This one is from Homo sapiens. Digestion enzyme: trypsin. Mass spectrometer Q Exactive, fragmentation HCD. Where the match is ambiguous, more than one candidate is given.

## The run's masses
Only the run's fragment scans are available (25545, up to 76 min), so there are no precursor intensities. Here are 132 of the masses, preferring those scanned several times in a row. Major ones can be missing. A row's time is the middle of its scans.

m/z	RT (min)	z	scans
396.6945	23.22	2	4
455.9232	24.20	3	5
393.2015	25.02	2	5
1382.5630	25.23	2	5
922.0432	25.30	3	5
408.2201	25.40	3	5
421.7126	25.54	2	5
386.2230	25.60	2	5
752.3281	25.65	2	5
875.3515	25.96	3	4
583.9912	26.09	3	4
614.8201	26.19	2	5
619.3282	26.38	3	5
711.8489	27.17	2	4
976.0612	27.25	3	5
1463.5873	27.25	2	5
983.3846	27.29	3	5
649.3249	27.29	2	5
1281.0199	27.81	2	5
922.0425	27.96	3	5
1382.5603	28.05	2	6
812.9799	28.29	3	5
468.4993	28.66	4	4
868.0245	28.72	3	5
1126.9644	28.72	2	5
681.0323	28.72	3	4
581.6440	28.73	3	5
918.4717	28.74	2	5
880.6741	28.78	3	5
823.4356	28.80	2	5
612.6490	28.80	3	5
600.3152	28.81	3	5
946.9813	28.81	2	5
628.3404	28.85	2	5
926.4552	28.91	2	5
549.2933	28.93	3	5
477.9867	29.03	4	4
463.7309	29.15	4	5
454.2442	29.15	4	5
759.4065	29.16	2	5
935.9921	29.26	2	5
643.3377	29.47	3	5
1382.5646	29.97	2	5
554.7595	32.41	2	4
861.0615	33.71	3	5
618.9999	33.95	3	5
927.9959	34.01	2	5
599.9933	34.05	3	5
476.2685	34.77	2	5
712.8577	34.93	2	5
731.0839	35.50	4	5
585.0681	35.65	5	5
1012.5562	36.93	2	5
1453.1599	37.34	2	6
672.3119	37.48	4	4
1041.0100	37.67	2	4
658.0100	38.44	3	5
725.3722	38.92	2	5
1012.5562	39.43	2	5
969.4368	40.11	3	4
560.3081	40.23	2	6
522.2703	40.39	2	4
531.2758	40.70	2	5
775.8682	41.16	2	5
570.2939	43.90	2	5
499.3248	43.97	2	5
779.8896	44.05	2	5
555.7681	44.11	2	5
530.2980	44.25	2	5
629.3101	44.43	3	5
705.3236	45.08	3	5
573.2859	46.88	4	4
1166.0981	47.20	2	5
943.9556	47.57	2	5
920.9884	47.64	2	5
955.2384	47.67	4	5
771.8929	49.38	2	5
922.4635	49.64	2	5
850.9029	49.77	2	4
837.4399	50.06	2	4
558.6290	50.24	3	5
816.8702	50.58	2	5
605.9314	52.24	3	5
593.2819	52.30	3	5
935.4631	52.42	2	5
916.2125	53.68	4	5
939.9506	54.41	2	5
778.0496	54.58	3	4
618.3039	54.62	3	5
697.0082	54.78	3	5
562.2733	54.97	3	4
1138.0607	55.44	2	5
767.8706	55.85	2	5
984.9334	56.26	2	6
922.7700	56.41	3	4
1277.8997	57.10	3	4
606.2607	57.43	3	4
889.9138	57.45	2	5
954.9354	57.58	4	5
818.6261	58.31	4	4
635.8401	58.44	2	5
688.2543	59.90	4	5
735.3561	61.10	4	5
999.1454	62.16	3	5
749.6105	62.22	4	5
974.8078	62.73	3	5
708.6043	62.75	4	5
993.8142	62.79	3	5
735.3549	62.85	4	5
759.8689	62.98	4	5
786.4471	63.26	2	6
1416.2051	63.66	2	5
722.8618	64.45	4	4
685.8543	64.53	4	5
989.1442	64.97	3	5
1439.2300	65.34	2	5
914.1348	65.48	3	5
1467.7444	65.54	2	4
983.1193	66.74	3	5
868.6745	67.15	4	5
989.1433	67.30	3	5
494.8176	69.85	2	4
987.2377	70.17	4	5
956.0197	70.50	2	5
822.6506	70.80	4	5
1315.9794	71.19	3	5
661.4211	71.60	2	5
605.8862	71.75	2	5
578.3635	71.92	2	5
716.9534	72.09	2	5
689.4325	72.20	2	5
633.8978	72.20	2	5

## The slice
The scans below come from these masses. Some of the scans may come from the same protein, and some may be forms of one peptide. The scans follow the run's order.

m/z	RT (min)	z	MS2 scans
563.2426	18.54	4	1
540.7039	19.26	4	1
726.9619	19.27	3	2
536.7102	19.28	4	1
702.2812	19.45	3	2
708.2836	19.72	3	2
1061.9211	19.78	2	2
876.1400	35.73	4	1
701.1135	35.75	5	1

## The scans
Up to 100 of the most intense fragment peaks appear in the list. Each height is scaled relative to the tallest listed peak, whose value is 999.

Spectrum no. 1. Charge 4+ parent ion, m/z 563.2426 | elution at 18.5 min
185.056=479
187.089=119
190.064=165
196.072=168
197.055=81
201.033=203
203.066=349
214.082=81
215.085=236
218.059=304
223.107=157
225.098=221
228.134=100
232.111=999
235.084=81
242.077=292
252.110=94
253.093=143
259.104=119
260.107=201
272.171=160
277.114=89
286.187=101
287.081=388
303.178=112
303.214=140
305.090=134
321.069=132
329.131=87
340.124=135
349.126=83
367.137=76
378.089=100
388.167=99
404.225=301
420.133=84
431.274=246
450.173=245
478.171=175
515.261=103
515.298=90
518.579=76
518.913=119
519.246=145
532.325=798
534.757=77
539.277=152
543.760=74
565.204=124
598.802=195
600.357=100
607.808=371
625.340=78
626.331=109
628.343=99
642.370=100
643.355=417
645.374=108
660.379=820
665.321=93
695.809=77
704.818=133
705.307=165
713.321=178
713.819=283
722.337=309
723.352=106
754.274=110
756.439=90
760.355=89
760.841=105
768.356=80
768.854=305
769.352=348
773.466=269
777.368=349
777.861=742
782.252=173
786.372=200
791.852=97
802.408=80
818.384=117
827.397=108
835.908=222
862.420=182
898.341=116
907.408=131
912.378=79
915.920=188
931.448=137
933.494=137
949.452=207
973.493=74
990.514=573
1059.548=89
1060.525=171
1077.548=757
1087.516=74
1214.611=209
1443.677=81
Peak assignments:
* 185.056 = b2-H2O
* 190.064 = internal-GC[+57.0215]-CO
* 203.066 = b2
* 218.059 = internal-GC[+57.0215]
* 225.098 = internal-HS
* 228.134 = internal-VQ
* 232.111 = internal-C[+57.0215]V-CO
* 242.077 = b3-H2O
* 253.093 = internal-DH
* 260.107 = internal-C[+57.0215]V
* 286.187 = y2-NH3
* 287.081 = internal-SGC[+57.0215]-H2O
* 303.214 = y2
* 305.090 = internal-SGC[+57.0215]
* 321.069 = internal-C[+57.0215]C[+57.0215]
* 340.124 = internal-DHS
* 367.137 = internal-NDH
* 378.089 = internal-GC[+57.0215]C[+57.0215]
* 388.167 = internal-C[+57.0215]VQ
* 431.274 = y3
* 515.298 = y4-NH3
* 532.325 = y4
* 539.277 = y9++
* 598.802 = y10-H2O++
* 607.808 = y10++
* 642.370 = y5-H2O
* 643.355 = y5-NH3
* 660.379 = y5
* 665.321 = y11++
* 722.337 = y12++
* 756.439 = y6-NH3
* 773.466 = y6
* 777.368 = y13-H2O++
* 777.861 = y13-NH3++
* 786.372 = y13++
* 827.397 = y14-NH3++
* 835.908 = y14++
* 907.408 = y15-NH3++
* 915.920 = y15++
* 933.494 = y7
* 973.493 = y8-NH3
* 990.514 = y8
* 1059.548 = y9-H2O
* 1060.525 = y9-NH3
* 1077.548 = y9
* 1214.611 = y10
* 1443.677 = y12
Proposed peptide: DSGC[+57.0215]C[+57.0215]VQNDHSGC[+57.0215]IQTQRK (99%)

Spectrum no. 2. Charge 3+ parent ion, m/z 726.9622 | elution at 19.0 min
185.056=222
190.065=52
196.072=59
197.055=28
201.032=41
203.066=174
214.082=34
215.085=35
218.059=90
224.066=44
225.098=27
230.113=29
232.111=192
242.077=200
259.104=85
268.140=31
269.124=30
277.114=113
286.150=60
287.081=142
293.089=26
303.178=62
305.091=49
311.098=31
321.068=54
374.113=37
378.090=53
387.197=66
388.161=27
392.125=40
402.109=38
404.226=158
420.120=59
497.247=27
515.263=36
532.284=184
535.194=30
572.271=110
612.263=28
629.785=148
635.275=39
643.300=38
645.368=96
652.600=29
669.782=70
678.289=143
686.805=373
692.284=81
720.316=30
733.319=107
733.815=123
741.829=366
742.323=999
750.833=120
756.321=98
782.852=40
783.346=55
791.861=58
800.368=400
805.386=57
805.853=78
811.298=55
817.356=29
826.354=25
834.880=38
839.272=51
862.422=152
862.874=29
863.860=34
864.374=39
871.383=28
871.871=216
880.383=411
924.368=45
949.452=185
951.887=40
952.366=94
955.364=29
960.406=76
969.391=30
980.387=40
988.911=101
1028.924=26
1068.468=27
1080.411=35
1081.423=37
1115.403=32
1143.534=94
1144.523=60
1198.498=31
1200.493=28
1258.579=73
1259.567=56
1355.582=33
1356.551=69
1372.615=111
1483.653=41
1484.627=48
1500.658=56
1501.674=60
Compared with scan 1, the neutral mass is about 71.08 Da lighter. Recurring here: that scan's b2. Moved by the same mass, divided by the ion's charge: that scan's y7 to 862.422, y10 to 1143.534 (y9 here), y10++ to 572.271 (y9++ here), y11++ to 629.785 (y10++ here), y12 to 1372.615 (y11 here).
Peak assignments:
* 185.056 = b2-H2O
* 190.065 = internal-GC[+57.0215]-CO
* 203.066 = b2
* 218.059 = internal-GC[+57.0215]
* 230.113 = internal-QT
* 242.077 = b3-H2O
* 286.150 = y2-NH3
* 287.081 = internal-SGC[+57.0215]-H2O
* 303.178 = y2
* 305.091 = internal-SGC[+57.0215]
* 321.068 = internal-C[+57.0215]C[+57.0215]
* 378.090 = internal-GC[+57.0215]C[+57.0215]
* 387.197 = y3-NH3
* 392.125 = a4
* 402.109 = b4-H2O
* 404.226 = y3
* 420.120 = b4
* 515.263 = y4-NH3
* 532.284 = y4
* 572.271 = y9++
* 629.785 = y10++
* 645.368 = y5
* 678.289 = y11-NH3++
* 686.805 = y11++
* 741.829 = y12-H2O++
* 742.323 = y12-NH3++
* 750.833 = y12++
* 791.861 = y13-NH3++
* 800.368 = y13++
* 862.422 = y7
* 871.383 = y14-H2O++
* 871.871 = y14-NH3++
* 880.383 = y14++
* 949.452 = y8
* 951.887 = y15-NH3++
* 960.406 = y15++
* 988.911 = y16++
* 1143.534 = y9
* 1355.582 = y11-NH3
* 1372.615 = y11
* 1500.658 = y12
* 1501.674 = y12 13C
Proposed peptide: DSGC[+57.0215]C[+57.0215]VQNDH[+57.0215]SGC[+57.0215]IQTQR (90%)

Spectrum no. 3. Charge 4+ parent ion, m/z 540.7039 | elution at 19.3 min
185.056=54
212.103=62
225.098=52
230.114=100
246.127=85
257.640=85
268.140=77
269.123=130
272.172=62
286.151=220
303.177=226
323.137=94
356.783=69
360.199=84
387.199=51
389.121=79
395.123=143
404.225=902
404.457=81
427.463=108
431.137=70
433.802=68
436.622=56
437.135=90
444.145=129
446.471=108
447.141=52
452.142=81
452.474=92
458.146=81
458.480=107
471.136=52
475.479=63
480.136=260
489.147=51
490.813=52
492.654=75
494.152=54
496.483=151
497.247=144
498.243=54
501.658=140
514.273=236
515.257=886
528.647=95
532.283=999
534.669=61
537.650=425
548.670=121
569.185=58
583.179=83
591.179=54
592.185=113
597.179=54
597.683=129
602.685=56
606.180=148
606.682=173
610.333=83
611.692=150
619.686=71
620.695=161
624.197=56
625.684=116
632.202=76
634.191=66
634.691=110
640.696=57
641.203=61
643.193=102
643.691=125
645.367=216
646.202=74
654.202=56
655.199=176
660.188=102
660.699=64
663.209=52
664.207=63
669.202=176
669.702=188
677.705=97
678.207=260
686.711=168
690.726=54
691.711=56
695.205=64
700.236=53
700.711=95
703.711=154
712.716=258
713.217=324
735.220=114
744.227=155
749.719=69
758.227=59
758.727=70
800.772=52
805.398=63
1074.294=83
Peak assignments:
* 257.640 = y4-H2O++
* 286.151 = y2-NH3
* 303.177 = y2
* 387.199 = y3-NH3
* 404.225 = y3
* 514.273 = y4-H2O
* 515.257 = y4-NH3
* 532.283 = y4
* 597.179 = b10-H2O++
* 606.180 = b10++
* 606.682 = b10++ 13C
* 640.696 = b11-H2O++
* 641.203 = b11-H2O++ 13C
* 645.367 = y5
* 669.202 = b12-H2O++
* 669.702 = b12-H2O++ 13C
* 678.207 = b12++
* 758.227 = b13++
* 758.727 = b13++ 13C
* 805.398 = y6
* 1074.294 = b9
Proposed peptide: DSGC[+57.0215]C[+57.0215]VQNDHSGC[+57.0215]IQTQR + a calcium ion in place of two protons (+37.947 Da) (site open) (40%)

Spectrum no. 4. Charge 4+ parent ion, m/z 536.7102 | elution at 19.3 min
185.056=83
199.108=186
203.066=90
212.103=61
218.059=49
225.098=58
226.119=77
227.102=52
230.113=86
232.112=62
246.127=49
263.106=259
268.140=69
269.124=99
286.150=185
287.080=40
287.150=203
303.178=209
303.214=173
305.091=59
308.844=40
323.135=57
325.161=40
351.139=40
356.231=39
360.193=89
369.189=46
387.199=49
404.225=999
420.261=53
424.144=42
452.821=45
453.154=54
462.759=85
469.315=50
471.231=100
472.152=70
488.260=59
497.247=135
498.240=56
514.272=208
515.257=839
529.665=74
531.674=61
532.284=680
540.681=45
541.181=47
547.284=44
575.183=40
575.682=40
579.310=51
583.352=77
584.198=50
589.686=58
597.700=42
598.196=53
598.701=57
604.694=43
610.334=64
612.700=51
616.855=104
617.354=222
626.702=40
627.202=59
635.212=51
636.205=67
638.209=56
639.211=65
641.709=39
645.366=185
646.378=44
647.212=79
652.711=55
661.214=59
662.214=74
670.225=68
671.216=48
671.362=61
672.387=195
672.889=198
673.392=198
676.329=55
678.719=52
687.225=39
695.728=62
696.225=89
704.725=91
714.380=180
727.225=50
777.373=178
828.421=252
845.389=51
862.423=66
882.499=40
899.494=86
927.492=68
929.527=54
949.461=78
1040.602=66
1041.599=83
Peak assignments:
* 185.056 = b2-H2O
* 203.066 = b2
* 286.150 = y2-NH3
* 287.080 = internal-SGC[+57.0215]-H2O
* 303.178 = y2
* 305.091 = internal-SGC[+57.0215]
* 387.199 = y3-NH3
* 404.225 = y3
* 514.272 = y4-H2O
* 515.257 = y4-NH3
* 532.284 = y4
* 589.686 = b10-NH3++
* 598.196 = b10++
* 598.701 = b10++ 13C
* 641.709 = b11++
* 645.366 = y5
* 670.225 = b12++
* 845.389 = y7-NH3
* 862.423 = y7
* 949.461 = y8
Proposed peptide: DSGC[+57.0215]C[+57.0215]VQNDHSGC[+57.0215]IQTQR and a sodium ion in place of a proton (+21.982 Da), position not fixed by the fragments (40%)

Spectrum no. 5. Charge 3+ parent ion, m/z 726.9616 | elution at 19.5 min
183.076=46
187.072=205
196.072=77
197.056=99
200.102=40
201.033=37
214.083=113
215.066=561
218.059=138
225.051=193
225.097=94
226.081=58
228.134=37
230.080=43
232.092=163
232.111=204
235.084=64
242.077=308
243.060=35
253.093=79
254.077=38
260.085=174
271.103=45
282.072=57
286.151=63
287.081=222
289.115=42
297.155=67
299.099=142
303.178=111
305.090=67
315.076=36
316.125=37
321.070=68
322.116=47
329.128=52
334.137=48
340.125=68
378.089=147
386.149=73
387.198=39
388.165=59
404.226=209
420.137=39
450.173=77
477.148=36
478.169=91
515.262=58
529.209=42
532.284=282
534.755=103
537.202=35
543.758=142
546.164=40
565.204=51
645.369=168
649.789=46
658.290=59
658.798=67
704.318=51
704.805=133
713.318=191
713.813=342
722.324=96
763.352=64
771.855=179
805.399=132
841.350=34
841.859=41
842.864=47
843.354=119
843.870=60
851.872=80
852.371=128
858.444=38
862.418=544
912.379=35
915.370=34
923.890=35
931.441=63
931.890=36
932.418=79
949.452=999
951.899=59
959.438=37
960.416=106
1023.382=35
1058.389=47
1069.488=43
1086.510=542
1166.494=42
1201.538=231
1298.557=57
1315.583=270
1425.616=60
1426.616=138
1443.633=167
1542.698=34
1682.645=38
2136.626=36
Same precursor as scan 2 and at about the same time. A modification may sit on another residue here, which would move the fragments between the two sites. The peaks in common include scan 2's y2, y3, y4, y5, y7 and y8.
Peak assignments:
* 218.059 = internal-GC[+57.0215]
* 225.097 = internal-HS
* 228.134 = internal-VQ
* 232.092 = a2
* 242.077 = b2-H2O
* 253.093 = internal-DH
* 260.085 = b2
* 286.151 = y2-NH3
* 287.081 = internal-SGC[+57.0215]-H2O
* 289.115 = a3
* 299.099 = b3-H2O
* 303.178 = y2
* 305.090 = internal-SGC[+57.0215]
* 321.070 = internal-C[+57.0215]C[+57.0215]
* 322.116 = internal-DHS-H2O
* 340.125 = internal-DHS
* 378.089 = internal-GC[+57.0215]C[+57.0215]
* 387.198 = y3-NH3
* 388.165 = internal-C[+57.0215]VQ
* 404.226 = y3
* 420.137 = internal-C[+57.0215]C[+57.0215]V
* 515.262 = y4-NH3
* 532.284 = y4
* 534.755 = y9-H2O++
* 543.758 = y9++
* 645.369 = y5
* 649.789 = y11-NH3++
* 658.290 = y11++
* 713.318 = y12-H2O++
* 713.813 = y12-NH3++
* 722.324 = y12++
* 763.352 = y13-NH3++
* 771.855 = y13++
* 805.399 = y6
* 842.864 = y14-H2O++
* 843.354 = y14-NH3++
* 851.872 = y14++
* 852.371 = y14++ 13C
* 862.418 = y7
* 931.441 = y8-H2O
* 931.890 = y15++
* 932.418 = y8-NH3
* 949.452 = y8
* 1069.488 = y9-NH3
* 1086.510 = y9
* 1201.538 = y10
* 1298.557 = y11-NH3
* 1315.583 = y11
* 1425.616 = y12-H2O
* 1426.616 = y12-NH3
* 1443.633 = y12
* 1542.698 = y13
Proposed peptide: [+57.0215]-DSGC[+57.0215]C[+57.0215]VQNDHSGC[+57.0215]IQTQR (65%); or D[+57.0215]SGC[+57.0215]C[+57.0215]VQNDHSGC[+57.0215]IQTQR (10%)
The fragments leave the site open.

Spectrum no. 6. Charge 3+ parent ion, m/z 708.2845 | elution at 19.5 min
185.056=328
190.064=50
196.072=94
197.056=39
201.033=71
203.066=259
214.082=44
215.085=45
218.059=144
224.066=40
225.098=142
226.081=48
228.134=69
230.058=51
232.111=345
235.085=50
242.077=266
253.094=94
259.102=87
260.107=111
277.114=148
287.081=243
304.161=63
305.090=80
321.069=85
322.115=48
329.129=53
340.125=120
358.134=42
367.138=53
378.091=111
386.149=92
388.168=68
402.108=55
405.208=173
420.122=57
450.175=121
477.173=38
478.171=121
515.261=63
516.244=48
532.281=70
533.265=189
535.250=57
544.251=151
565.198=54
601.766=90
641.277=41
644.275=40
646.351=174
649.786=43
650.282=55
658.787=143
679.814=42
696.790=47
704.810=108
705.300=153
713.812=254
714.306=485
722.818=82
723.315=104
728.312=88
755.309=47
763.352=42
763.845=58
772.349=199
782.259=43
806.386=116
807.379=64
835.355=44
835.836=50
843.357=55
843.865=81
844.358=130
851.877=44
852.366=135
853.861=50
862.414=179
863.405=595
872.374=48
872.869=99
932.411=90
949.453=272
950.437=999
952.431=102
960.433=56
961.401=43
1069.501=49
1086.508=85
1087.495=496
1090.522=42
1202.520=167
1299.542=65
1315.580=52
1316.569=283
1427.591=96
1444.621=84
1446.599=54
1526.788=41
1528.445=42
Relative to scan 2, this peptide measures about 56.03 Da lighter. Recurring here: that scan's b2 and b4. Moved by the same mass, divided by the ion's charge: scan 2's y7 to 806.386 (y6 here), y9 to 1087.495, y9++ to 544.251, y10++ to 601.766, y11 to 1316.569.
Peak assignments:
* 185.056 = b2-H2O
* 190.064 = internal-GC[+57.0215]-CO
* 203.066 = b2
* 218.059 = internal-GC[+57.0215]
* 225.098 = internal-HS
* 228.134 = internal-VQ
* 232.111 = internal-C[+57.0215]V-CO
* 242.077 = b3-H2O
* 253.094 = internal-DH
* 260.107 = internal-C[+57.0215]V
* 287.081 = internal-SGC[+57.0215]-H2O
* 304.161 = y2
* 305.090 = internal-SGC[+57.0215]
* 321.069 = internal-C[+57.0215]C[+57.0215]
* 322.115 = internal-DHS-H2O
* 340.125 = internal-DHS
* 358.134 = internal-QND
* 367.138 = internal-NDH
* 378.091 = internal-GC[+57.0215]C[+57.0215]
* 388.168 = internal-C[+57.0215]VQ
* 402.108 = b4-H2O
* 405.208 = y3
* 420.122 = b4
* 515.261 = y4-H2O
* 516.244 = y4-NH3
* 533.265 = y4
* 535.250 = y9-H2O++
* 544.251 = y9++
* 601.766 = y10++
* 646.351 = y5
* 649.786 = y11-H2O++
* 650.282 = y11-NH3++
* 658.787 = y11++
* 713.812 = y12-H2O++
* 714.306 = y12-NH3++
* 722.818 = y12++
* 723.315 = y12++ 13C
* 763.352 = y13-H2O++
* 763.845 = y13-NH3++
* 772.349 = y13++
* 806.386 = y6
* 843.357 = y14-H2O++
* 843.865 = y14-H2O++ 13C
* 852.366 = y14++
* 863.405 = y7
* 950.437 = y8
* 1087.495 = y9
* 1202.520 = y10
* 1299.542 = y11-NH3
* 1316.569 = y11
* 1427.591 = y12-NH3
* 1444.621 = y12
Proposed peptide: DSGC[+57.0215]C[+57.0215]VQNDHSGC[+57.0215]IQTQ[+0.9840]R (98%)

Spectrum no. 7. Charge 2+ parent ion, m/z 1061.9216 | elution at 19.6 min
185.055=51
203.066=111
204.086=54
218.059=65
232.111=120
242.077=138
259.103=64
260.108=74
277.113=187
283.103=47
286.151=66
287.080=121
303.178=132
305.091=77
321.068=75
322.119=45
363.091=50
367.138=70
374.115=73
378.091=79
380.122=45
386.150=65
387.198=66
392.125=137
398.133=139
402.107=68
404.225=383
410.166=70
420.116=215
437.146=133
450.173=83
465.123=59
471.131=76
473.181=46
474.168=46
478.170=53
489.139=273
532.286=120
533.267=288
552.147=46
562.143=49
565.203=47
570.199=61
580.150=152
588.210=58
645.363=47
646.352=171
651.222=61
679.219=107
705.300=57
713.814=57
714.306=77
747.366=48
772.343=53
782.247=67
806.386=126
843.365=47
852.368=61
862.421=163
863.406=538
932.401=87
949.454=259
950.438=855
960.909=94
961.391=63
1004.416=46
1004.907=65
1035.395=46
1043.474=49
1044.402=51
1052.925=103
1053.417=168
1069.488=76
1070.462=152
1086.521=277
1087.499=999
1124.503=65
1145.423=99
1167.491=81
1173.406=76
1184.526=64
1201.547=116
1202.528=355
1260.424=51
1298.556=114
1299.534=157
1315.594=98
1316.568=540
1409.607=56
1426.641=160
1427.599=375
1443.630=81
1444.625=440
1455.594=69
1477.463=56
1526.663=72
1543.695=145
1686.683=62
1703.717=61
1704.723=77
Same neutral mass as scan 6, in a different charge state and at about the same time. A modification may sit on another residue here, which would move the fragments between the two sites. The peaks in common include scan 6's y7, y8, y9, y10, y11, y12, y13++ and y14++.
Peak assignments:
* 185.055 = b2-H2O
* 203.066 = b2
* 218.059 = internal-GC[+57.0215]
* 232.111 = internal-C[+57.0215]V-CO
* 242.077 = b3-H2O
* 260.108 = internal-C[+57.0215]V
* 286.151 = y2-NH3
* 287.080 = internal-SGC[+57.0215]-H2O
* 303.178 = y2
* 305.091 = internal-SGC[+57.0215]
* 321.068 = internal-C[+57.0215]C[+57.0215]
* 367.138 = internal-NDH
* 378.091 = internal-GC[+57.0215]C[+57.0215]
* 387.198 = y3-NH3
* 392.125 = a4
* 402.107 = b4-H2O
* 404.225 = y3
* 420.116 = b4
* 465.123 = internal-SGC[+57.0215]C[+57.0215]
* 533.267 = y4
* 562.143 = b5-H2O
* 580.150 = b5
* 646.352 = y5
* 651.222 = a6
* 679.219 = b6
* 713.814 = y12-H2O++
* 714.306 = y12-NH3++
* 772.343 = y13++
* 806.386 = y6
* 843.365 = y14-H2O++
* 852.368 = y14++
* 863.406 = y7
* 950.438 = y8
* 1004.416 = y17++
* 1052.925 = precursor-H2O++
* 1053.417 = precursor-NH3++
* 1069.488 = y9-H2O
* 1070.462 = y9-NH3
* 1087.499 = y9
* 1173.406 = b10
* 1184.526 = y10-H2O
* 1202.528 = y10
* 1260.424 = b11
* 1298.556 = y11-H2O
* 1299.534 = y11-NH3
* 1316.568 = y11
* 1427.599 = y12-NH3
* 1444.625 = y12
* 1526.663 = y13-NH3
* 1543.695 = y13
* 1686.683 = y14-NH3
* 1703.717 = y14
* 1704.723 = y14 13C
Proposed peptide: DSGC[+57.0215]C[+57.0215]VQNDHSGC[+57.0215]IQ[+0.9840]TQR (98%)

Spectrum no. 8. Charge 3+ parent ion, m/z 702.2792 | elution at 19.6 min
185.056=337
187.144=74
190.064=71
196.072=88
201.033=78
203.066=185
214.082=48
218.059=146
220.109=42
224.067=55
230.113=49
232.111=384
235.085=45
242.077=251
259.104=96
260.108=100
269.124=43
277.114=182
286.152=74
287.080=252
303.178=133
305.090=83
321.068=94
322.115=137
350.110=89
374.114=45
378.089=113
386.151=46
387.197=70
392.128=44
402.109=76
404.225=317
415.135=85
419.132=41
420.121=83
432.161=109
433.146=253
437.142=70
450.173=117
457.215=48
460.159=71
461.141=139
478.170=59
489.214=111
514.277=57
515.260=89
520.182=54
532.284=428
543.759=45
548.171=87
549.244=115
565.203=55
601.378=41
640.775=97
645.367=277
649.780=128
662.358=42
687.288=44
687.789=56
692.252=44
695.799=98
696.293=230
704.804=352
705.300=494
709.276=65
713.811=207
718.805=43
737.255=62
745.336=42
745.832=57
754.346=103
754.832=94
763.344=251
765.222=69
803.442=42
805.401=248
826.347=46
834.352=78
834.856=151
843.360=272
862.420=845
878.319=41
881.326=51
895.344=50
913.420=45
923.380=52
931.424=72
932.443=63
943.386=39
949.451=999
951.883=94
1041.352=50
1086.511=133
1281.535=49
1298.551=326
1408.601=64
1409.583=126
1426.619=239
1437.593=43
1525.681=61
Relative to scan 2, the neutral mass is about 74.05 Da lighter. The peaks in common include that scan's b2, b4, y2, y3, y4, y5, y7 and y8. Moved by the same mass, divided by the ion's charge: that scan's y11 to 1298.551, y11++ to 649.780, y12 to 1426.619, y12++ to 713.811, y13++ to 763.344.
Peak assignments:
* 185.056 = b2-H2O
* 190.064 = internal-GC[+57.0215]-CO
* 203.066 = b2
* 218.059 = internal-GC[+57.0215]
* 230.113 = internal-QT
* 232.111 = internal-C[+57.0215]V-CO
* 242.077 = b3-H2O
* 260.108 = internal-C[+57.0215]V
* 286.152 = y2-NH3
* 287.080 = internal-SGC[+57.0215]-H2O
* 303.178 = y2
* 305.090 = internal-SGC[+57.0215]
* 321.068 = internal-C[+57.0215]C[+57.0215]
* 350.110 = internal-N[-17.0265]DH
* 378.089 = internal-GC[+57.0215]C[+57.0215]
* 387.197 = y3-NH3
* 402.109 = b4-H2O
* 404.225 = y3
* 420.121 = b4
* 437.142 = internal-N[-17.0265]DHS
* 478.170 = internal-QN[-17.0265]DH
* 514.277 = y4-H2O
* 515.260 = y4-NH3
* 532.284 = y4
* 543.759 = y9++
* 640.775 = y11-H2O++
* 645.367 = y5
* 649.780 = y11++
* 704.804 = y12-H2O++
* 705.300 = y12-NH3++
* 713.811 = y12++
* 754.346 = y13-H2O++
* 754.832 = y13-NH3++
* 763.344 = y13++
* 805.401 = y6
* 834.352 = y14-H2O++
* 834.856 = y14-H2O++ 13C
* 843.360 = y14++
* 862.420 = y7
* 923.380 = y15++
* 949.451 = y8
* 951.883 = y16++
* 1086.511 = y9
* 1281.535 = y11-NH3
* 1298.551 = y11
* 1408.601 = y12-H2O
* 1409.583 = y12-NH3
* 1426.619 = y12
* 1525.681 = y13
Proposed peptide: DSGC[+57.0215]C[+57.0215]VQN[-17.0265]DHSGC[+57.0215]IQTQR (75%)

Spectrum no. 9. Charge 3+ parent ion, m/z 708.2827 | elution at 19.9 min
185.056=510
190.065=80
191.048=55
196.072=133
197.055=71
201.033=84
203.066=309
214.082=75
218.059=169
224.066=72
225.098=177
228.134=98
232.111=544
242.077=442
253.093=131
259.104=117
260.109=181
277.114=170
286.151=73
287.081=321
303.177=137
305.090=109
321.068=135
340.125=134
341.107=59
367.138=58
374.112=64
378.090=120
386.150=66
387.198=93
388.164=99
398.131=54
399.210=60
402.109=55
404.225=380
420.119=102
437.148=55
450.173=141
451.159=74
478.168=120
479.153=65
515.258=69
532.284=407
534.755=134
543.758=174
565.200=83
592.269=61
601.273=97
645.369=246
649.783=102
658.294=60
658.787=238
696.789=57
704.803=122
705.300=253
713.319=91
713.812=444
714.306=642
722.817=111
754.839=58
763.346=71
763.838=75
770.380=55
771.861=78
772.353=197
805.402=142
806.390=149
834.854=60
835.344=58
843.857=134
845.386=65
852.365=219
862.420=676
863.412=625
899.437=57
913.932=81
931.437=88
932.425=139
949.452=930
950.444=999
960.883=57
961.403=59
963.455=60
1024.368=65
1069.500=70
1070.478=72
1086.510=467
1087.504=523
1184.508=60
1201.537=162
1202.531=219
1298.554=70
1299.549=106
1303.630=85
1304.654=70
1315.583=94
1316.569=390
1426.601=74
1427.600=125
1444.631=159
Same neutral mass as scan 7, in a different charge state and at about the same time. A modification may sit on another residue here, which would move the fragments between the two sites. The peaks in common include scan 7's b2, b4, y2, y3, y11, y12, y13++ and y14++.
Peak assignments:
* 185.056 = b2-H2O
* 190.065 = internal-GC[+57.0215]-CO
* 203.066 = b2
* 218.059 = internal-GC[+57.0215]
* 225.098 = internal-HS
* 228.134 = internal-VQ
* 232.111 = internal-C[+57.0215]V-CO
* 242.077 = b3-H2O
* 253.093 = internal-DH
* 260.109 = internal-C[+57.0215]V
* 286.151 = y2-NH3
* 287.081 = internal-SGC[+57.0215]-H2O
* 303.177 = y2
* 305.090 = internal-SGC[+57.0215]
* 321.068 = internal-C[+57.0215]C[+57.0215]
* 340.125 = internal-DHS
* 378.090 = internal-GC[+57.0215]C[+57.0215]
* 387.198 = y3-NH3
* 388.164 = internal-C[+57.0215]VQ
* 402.109 = b4-H2O
* 404.225 = y3
* 420.119 = b4
* 515.258 = y4-NH3
* 532.284 = y4
* 534.755 = y9-H2O++
* 543.758 = y9++
* 592.269 = y10-H2O++
* 601.273 = y10++
* 645.369 = y5
* 649.783 = y11-H2O++
* 658.787 = y11++
* 713.812 = y12-H2O++
* 714.306 = y12-NH3++
* 722.817 = y12++
* 763.346 = y13-H2O++
* 763.838 = y13-NH3++
* 772.353 = y13++
* 805.402 = y6
* 843.857 = y14-NH3++
* 845.386 = y7-NH3
* 852.365 = y14++
* 862.420 = y7
* 931.437 = y8-H2O
* 932.425 = y8-NH3
* 949.452 = y8
* 960.883 = y16++
* 1086.510 = y9
* 1087.504 = y9 13C
* 1184.508 = y10-NH3
* 1201.537 = y10
* 1202.531 = y10 13C
* 1298.554 = y11-H2O
* 1299.549 = y11-NH3
* 1316.569 = y11
* 1426.601 = y12-H2O
* 1427.600 = y12-NH3
* 1444.631 = y12
Proposed peptide: DSGC[+57.0215]C[+57.0215]VQN[+0.9840]DHSGC[+57.0215]IQTQR (85%); or DSGC[+57.0215]C[+57.0215]VQ[+0.9840]NDHSGC[+57.0215]IQTQR (10%)
The fragments leave the site open.

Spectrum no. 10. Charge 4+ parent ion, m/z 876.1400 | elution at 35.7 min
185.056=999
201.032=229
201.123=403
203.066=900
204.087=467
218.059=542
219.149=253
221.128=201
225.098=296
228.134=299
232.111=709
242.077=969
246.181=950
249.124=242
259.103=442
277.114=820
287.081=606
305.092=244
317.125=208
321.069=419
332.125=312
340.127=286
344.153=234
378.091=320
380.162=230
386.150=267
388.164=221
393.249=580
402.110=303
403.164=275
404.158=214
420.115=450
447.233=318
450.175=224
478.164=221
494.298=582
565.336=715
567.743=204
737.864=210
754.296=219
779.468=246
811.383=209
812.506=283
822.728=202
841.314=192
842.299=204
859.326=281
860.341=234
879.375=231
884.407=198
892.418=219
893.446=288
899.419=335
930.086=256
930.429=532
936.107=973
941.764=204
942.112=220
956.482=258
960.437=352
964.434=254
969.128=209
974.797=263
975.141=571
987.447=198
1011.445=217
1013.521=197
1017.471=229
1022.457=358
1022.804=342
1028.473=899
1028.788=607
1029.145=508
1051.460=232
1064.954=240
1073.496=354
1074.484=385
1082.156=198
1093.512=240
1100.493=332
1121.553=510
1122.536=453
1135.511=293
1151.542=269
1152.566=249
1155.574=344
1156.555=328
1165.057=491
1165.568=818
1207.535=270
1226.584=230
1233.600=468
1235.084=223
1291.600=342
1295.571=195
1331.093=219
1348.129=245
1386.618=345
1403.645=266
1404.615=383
Against scan 1, the neutral mass is about 1251.59 Da heavier. Shared peaks include that scan's b2. Shifted by that mass, divided by the ion's charge: that scan's y9++ to 1165.057 (y20++ here), y10++ to 1233.600 (y21++ here), y12++ to 1348.129 (y23++ here).
Peak assignments:
* 185.056 = b2-H2O
* 203.066 = b2
* 242.077 = b3-H2O
* 246.181 = y2
* 287.081 = internal-SGC[+57.0215]-H2O
* 305.092 = internal-SGC[+57.0215]
* 340.127 = internal-DHS
* 378.091 = internal-GC[+57.0215]C[+57.0215]
* 388.164 = internal-C[+57.0215]VQ
* 393.249 = y3
* 402.110 = b4-H2O
* 404.158 = internal-KDC[+57.0215]
* 420.115 = b4
* 494.298 = y4
* 565.336 = y5
* 779.468 = y7
* 822.728 = y21+++
* 941.764 = y24+++
* 956.482 = y16++
* 974.797 = y25+++
* 1100.493 = y28+++
* 1121.553 = y19++
* 1155.574 = y10
* 1156.555 = y20-NH3++
* 1165.057 = y20++
* 1165.568 = y20++ 13C
* 1233.600 = y21++
* 1348.129 = y23++
* 1403.645 = y24-NH3++
Proposed peptide: DSGC[+57.0215]C[+57.0215]VQNDHSGC[+57.0215]IQTQRKDC[+57.0215]SETLATFVK (99%)

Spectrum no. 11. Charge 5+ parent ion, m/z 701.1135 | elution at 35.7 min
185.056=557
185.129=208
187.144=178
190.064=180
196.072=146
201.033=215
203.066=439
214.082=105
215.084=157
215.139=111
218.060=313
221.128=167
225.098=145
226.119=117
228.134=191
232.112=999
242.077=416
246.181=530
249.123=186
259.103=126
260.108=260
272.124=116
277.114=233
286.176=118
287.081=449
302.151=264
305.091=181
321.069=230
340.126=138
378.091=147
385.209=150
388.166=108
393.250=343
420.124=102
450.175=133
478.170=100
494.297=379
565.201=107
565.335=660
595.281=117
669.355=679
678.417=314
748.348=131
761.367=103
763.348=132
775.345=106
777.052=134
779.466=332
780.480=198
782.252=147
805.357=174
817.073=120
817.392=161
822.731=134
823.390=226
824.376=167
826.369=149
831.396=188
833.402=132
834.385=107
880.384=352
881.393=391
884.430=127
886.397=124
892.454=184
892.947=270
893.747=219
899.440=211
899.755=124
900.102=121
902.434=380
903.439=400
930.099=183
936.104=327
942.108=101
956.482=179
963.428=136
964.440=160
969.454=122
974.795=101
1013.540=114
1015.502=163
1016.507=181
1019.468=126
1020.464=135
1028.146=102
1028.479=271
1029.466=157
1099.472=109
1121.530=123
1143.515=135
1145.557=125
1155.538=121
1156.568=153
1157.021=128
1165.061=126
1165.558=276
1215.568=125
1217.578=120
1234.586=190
The same neutral mass as scan 10, in a different charge state and at about the same time. Recurring here: that scan's y3, y4, y5, y7, y16++, y20++, y21+++ and y25+++.
Peak assignments:
* 185.056 = b2-H2O
* 203.066 = b2
* 242.077 = b3-H2O
* 246.181 = y2
* 286.176 = internal-TLA
* 287.081 = internal-SGC[+57.0215]-H2O
* 305.091 = internal-SGC[+57.0215]
* 340.126 = internal-DHS
* 378.091 = internal-GC[+57.0215]C[+57.0215]
* 388.166 = internal-C[+57.0215]VQ
* 393.250 = y3
* 420.124 = b4
* 494.297 = y4
* 565.335 = y5
* 678.417 = y6
* 777.052 = y20+++
* 779.466 = y7
* 822.731 = y21+++
* 892.454 = y15++
* 956.482 = y16++
* 974.795 = y25+++
* 1028.146 = y26+++
* 1028.479 = y26+++ 13C
* 1156.568 = y20-NH3++
* 1165.061 = y20++
* 1165.558 = y20++ 13C
Proposed peptide: DSGC[+57.0215]C[+57.0215]VQNDHSGC[+57.0215]IQTQRKDC[+57.0215]SETLATFVK (90%)

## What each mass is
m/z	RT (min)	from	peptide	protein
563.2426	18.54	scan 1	DSGC[+57.0215]C[+57.0215]VQNDHSGC[+57.0215]IQTQRK	RHBDF2
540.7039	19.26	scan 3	DSGC[+57.0215]C[+57.0215]VQNDHSGC[+57.0215]IQTQR, carrying a calcium ion in place of two protons (+37.947 Da) at an undetermined site (only a guess)	RHBDF2, if the peptide is right
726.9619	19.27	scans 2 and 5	DSGC[+57.0215]C[+57.0215]VQNDH[+57.0215]SGC[+57.0215]IQTQR	RHBDF2
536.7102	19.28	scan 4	DSGC[+57.0215]C[+57.0215]VQNDHSGC[+57.0215]IQTQR with a sodium ion in place of a proton (+21.982 Da); the site is not settled (only a guess)	RHBDF2, if the peptide is right
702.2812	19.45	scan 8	DSGC[+57.0215]C[+57.0215]VQN[-17.0265]DHSGC[+57.0215]IQTQR (uncertain)	RHBDF2, if the peptide is right
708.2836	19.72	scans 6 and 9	DSGC[+57.0215]C[+57.0215]VQNDHSGC[+57.0215]IQTQ[+0.9840]R	RHBDF2
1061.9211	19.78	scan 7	DSGC[+57.0215]C[+57.0215]VQNDHSGC[+57.0215]IQ[+0.9840]TQR	RHBDF2
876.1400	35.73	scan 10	DSGC[+57.0215]C[+57.0215]VQNDHSGC[+57.0215]IQTQRKDC[+57.0215]SETLATFVK	RHBDF2
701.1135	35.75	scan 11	DSGC[+57.0215]C[+57.0215]VQNDHSGC[+57.0215]IQTQRKDC[+57.0215]SETLATFVK	RHBDF2

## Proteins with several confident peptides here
- Scans 1, 2, 6, 7, 9, 10 and 11: 3 peptides of Inactive rhomboid protein 2 (RHBDF2, Q6PJF5). These scans cover residues 496-525 of its 856 residues. Scans 3, 4, 5 and 8 may belong here too.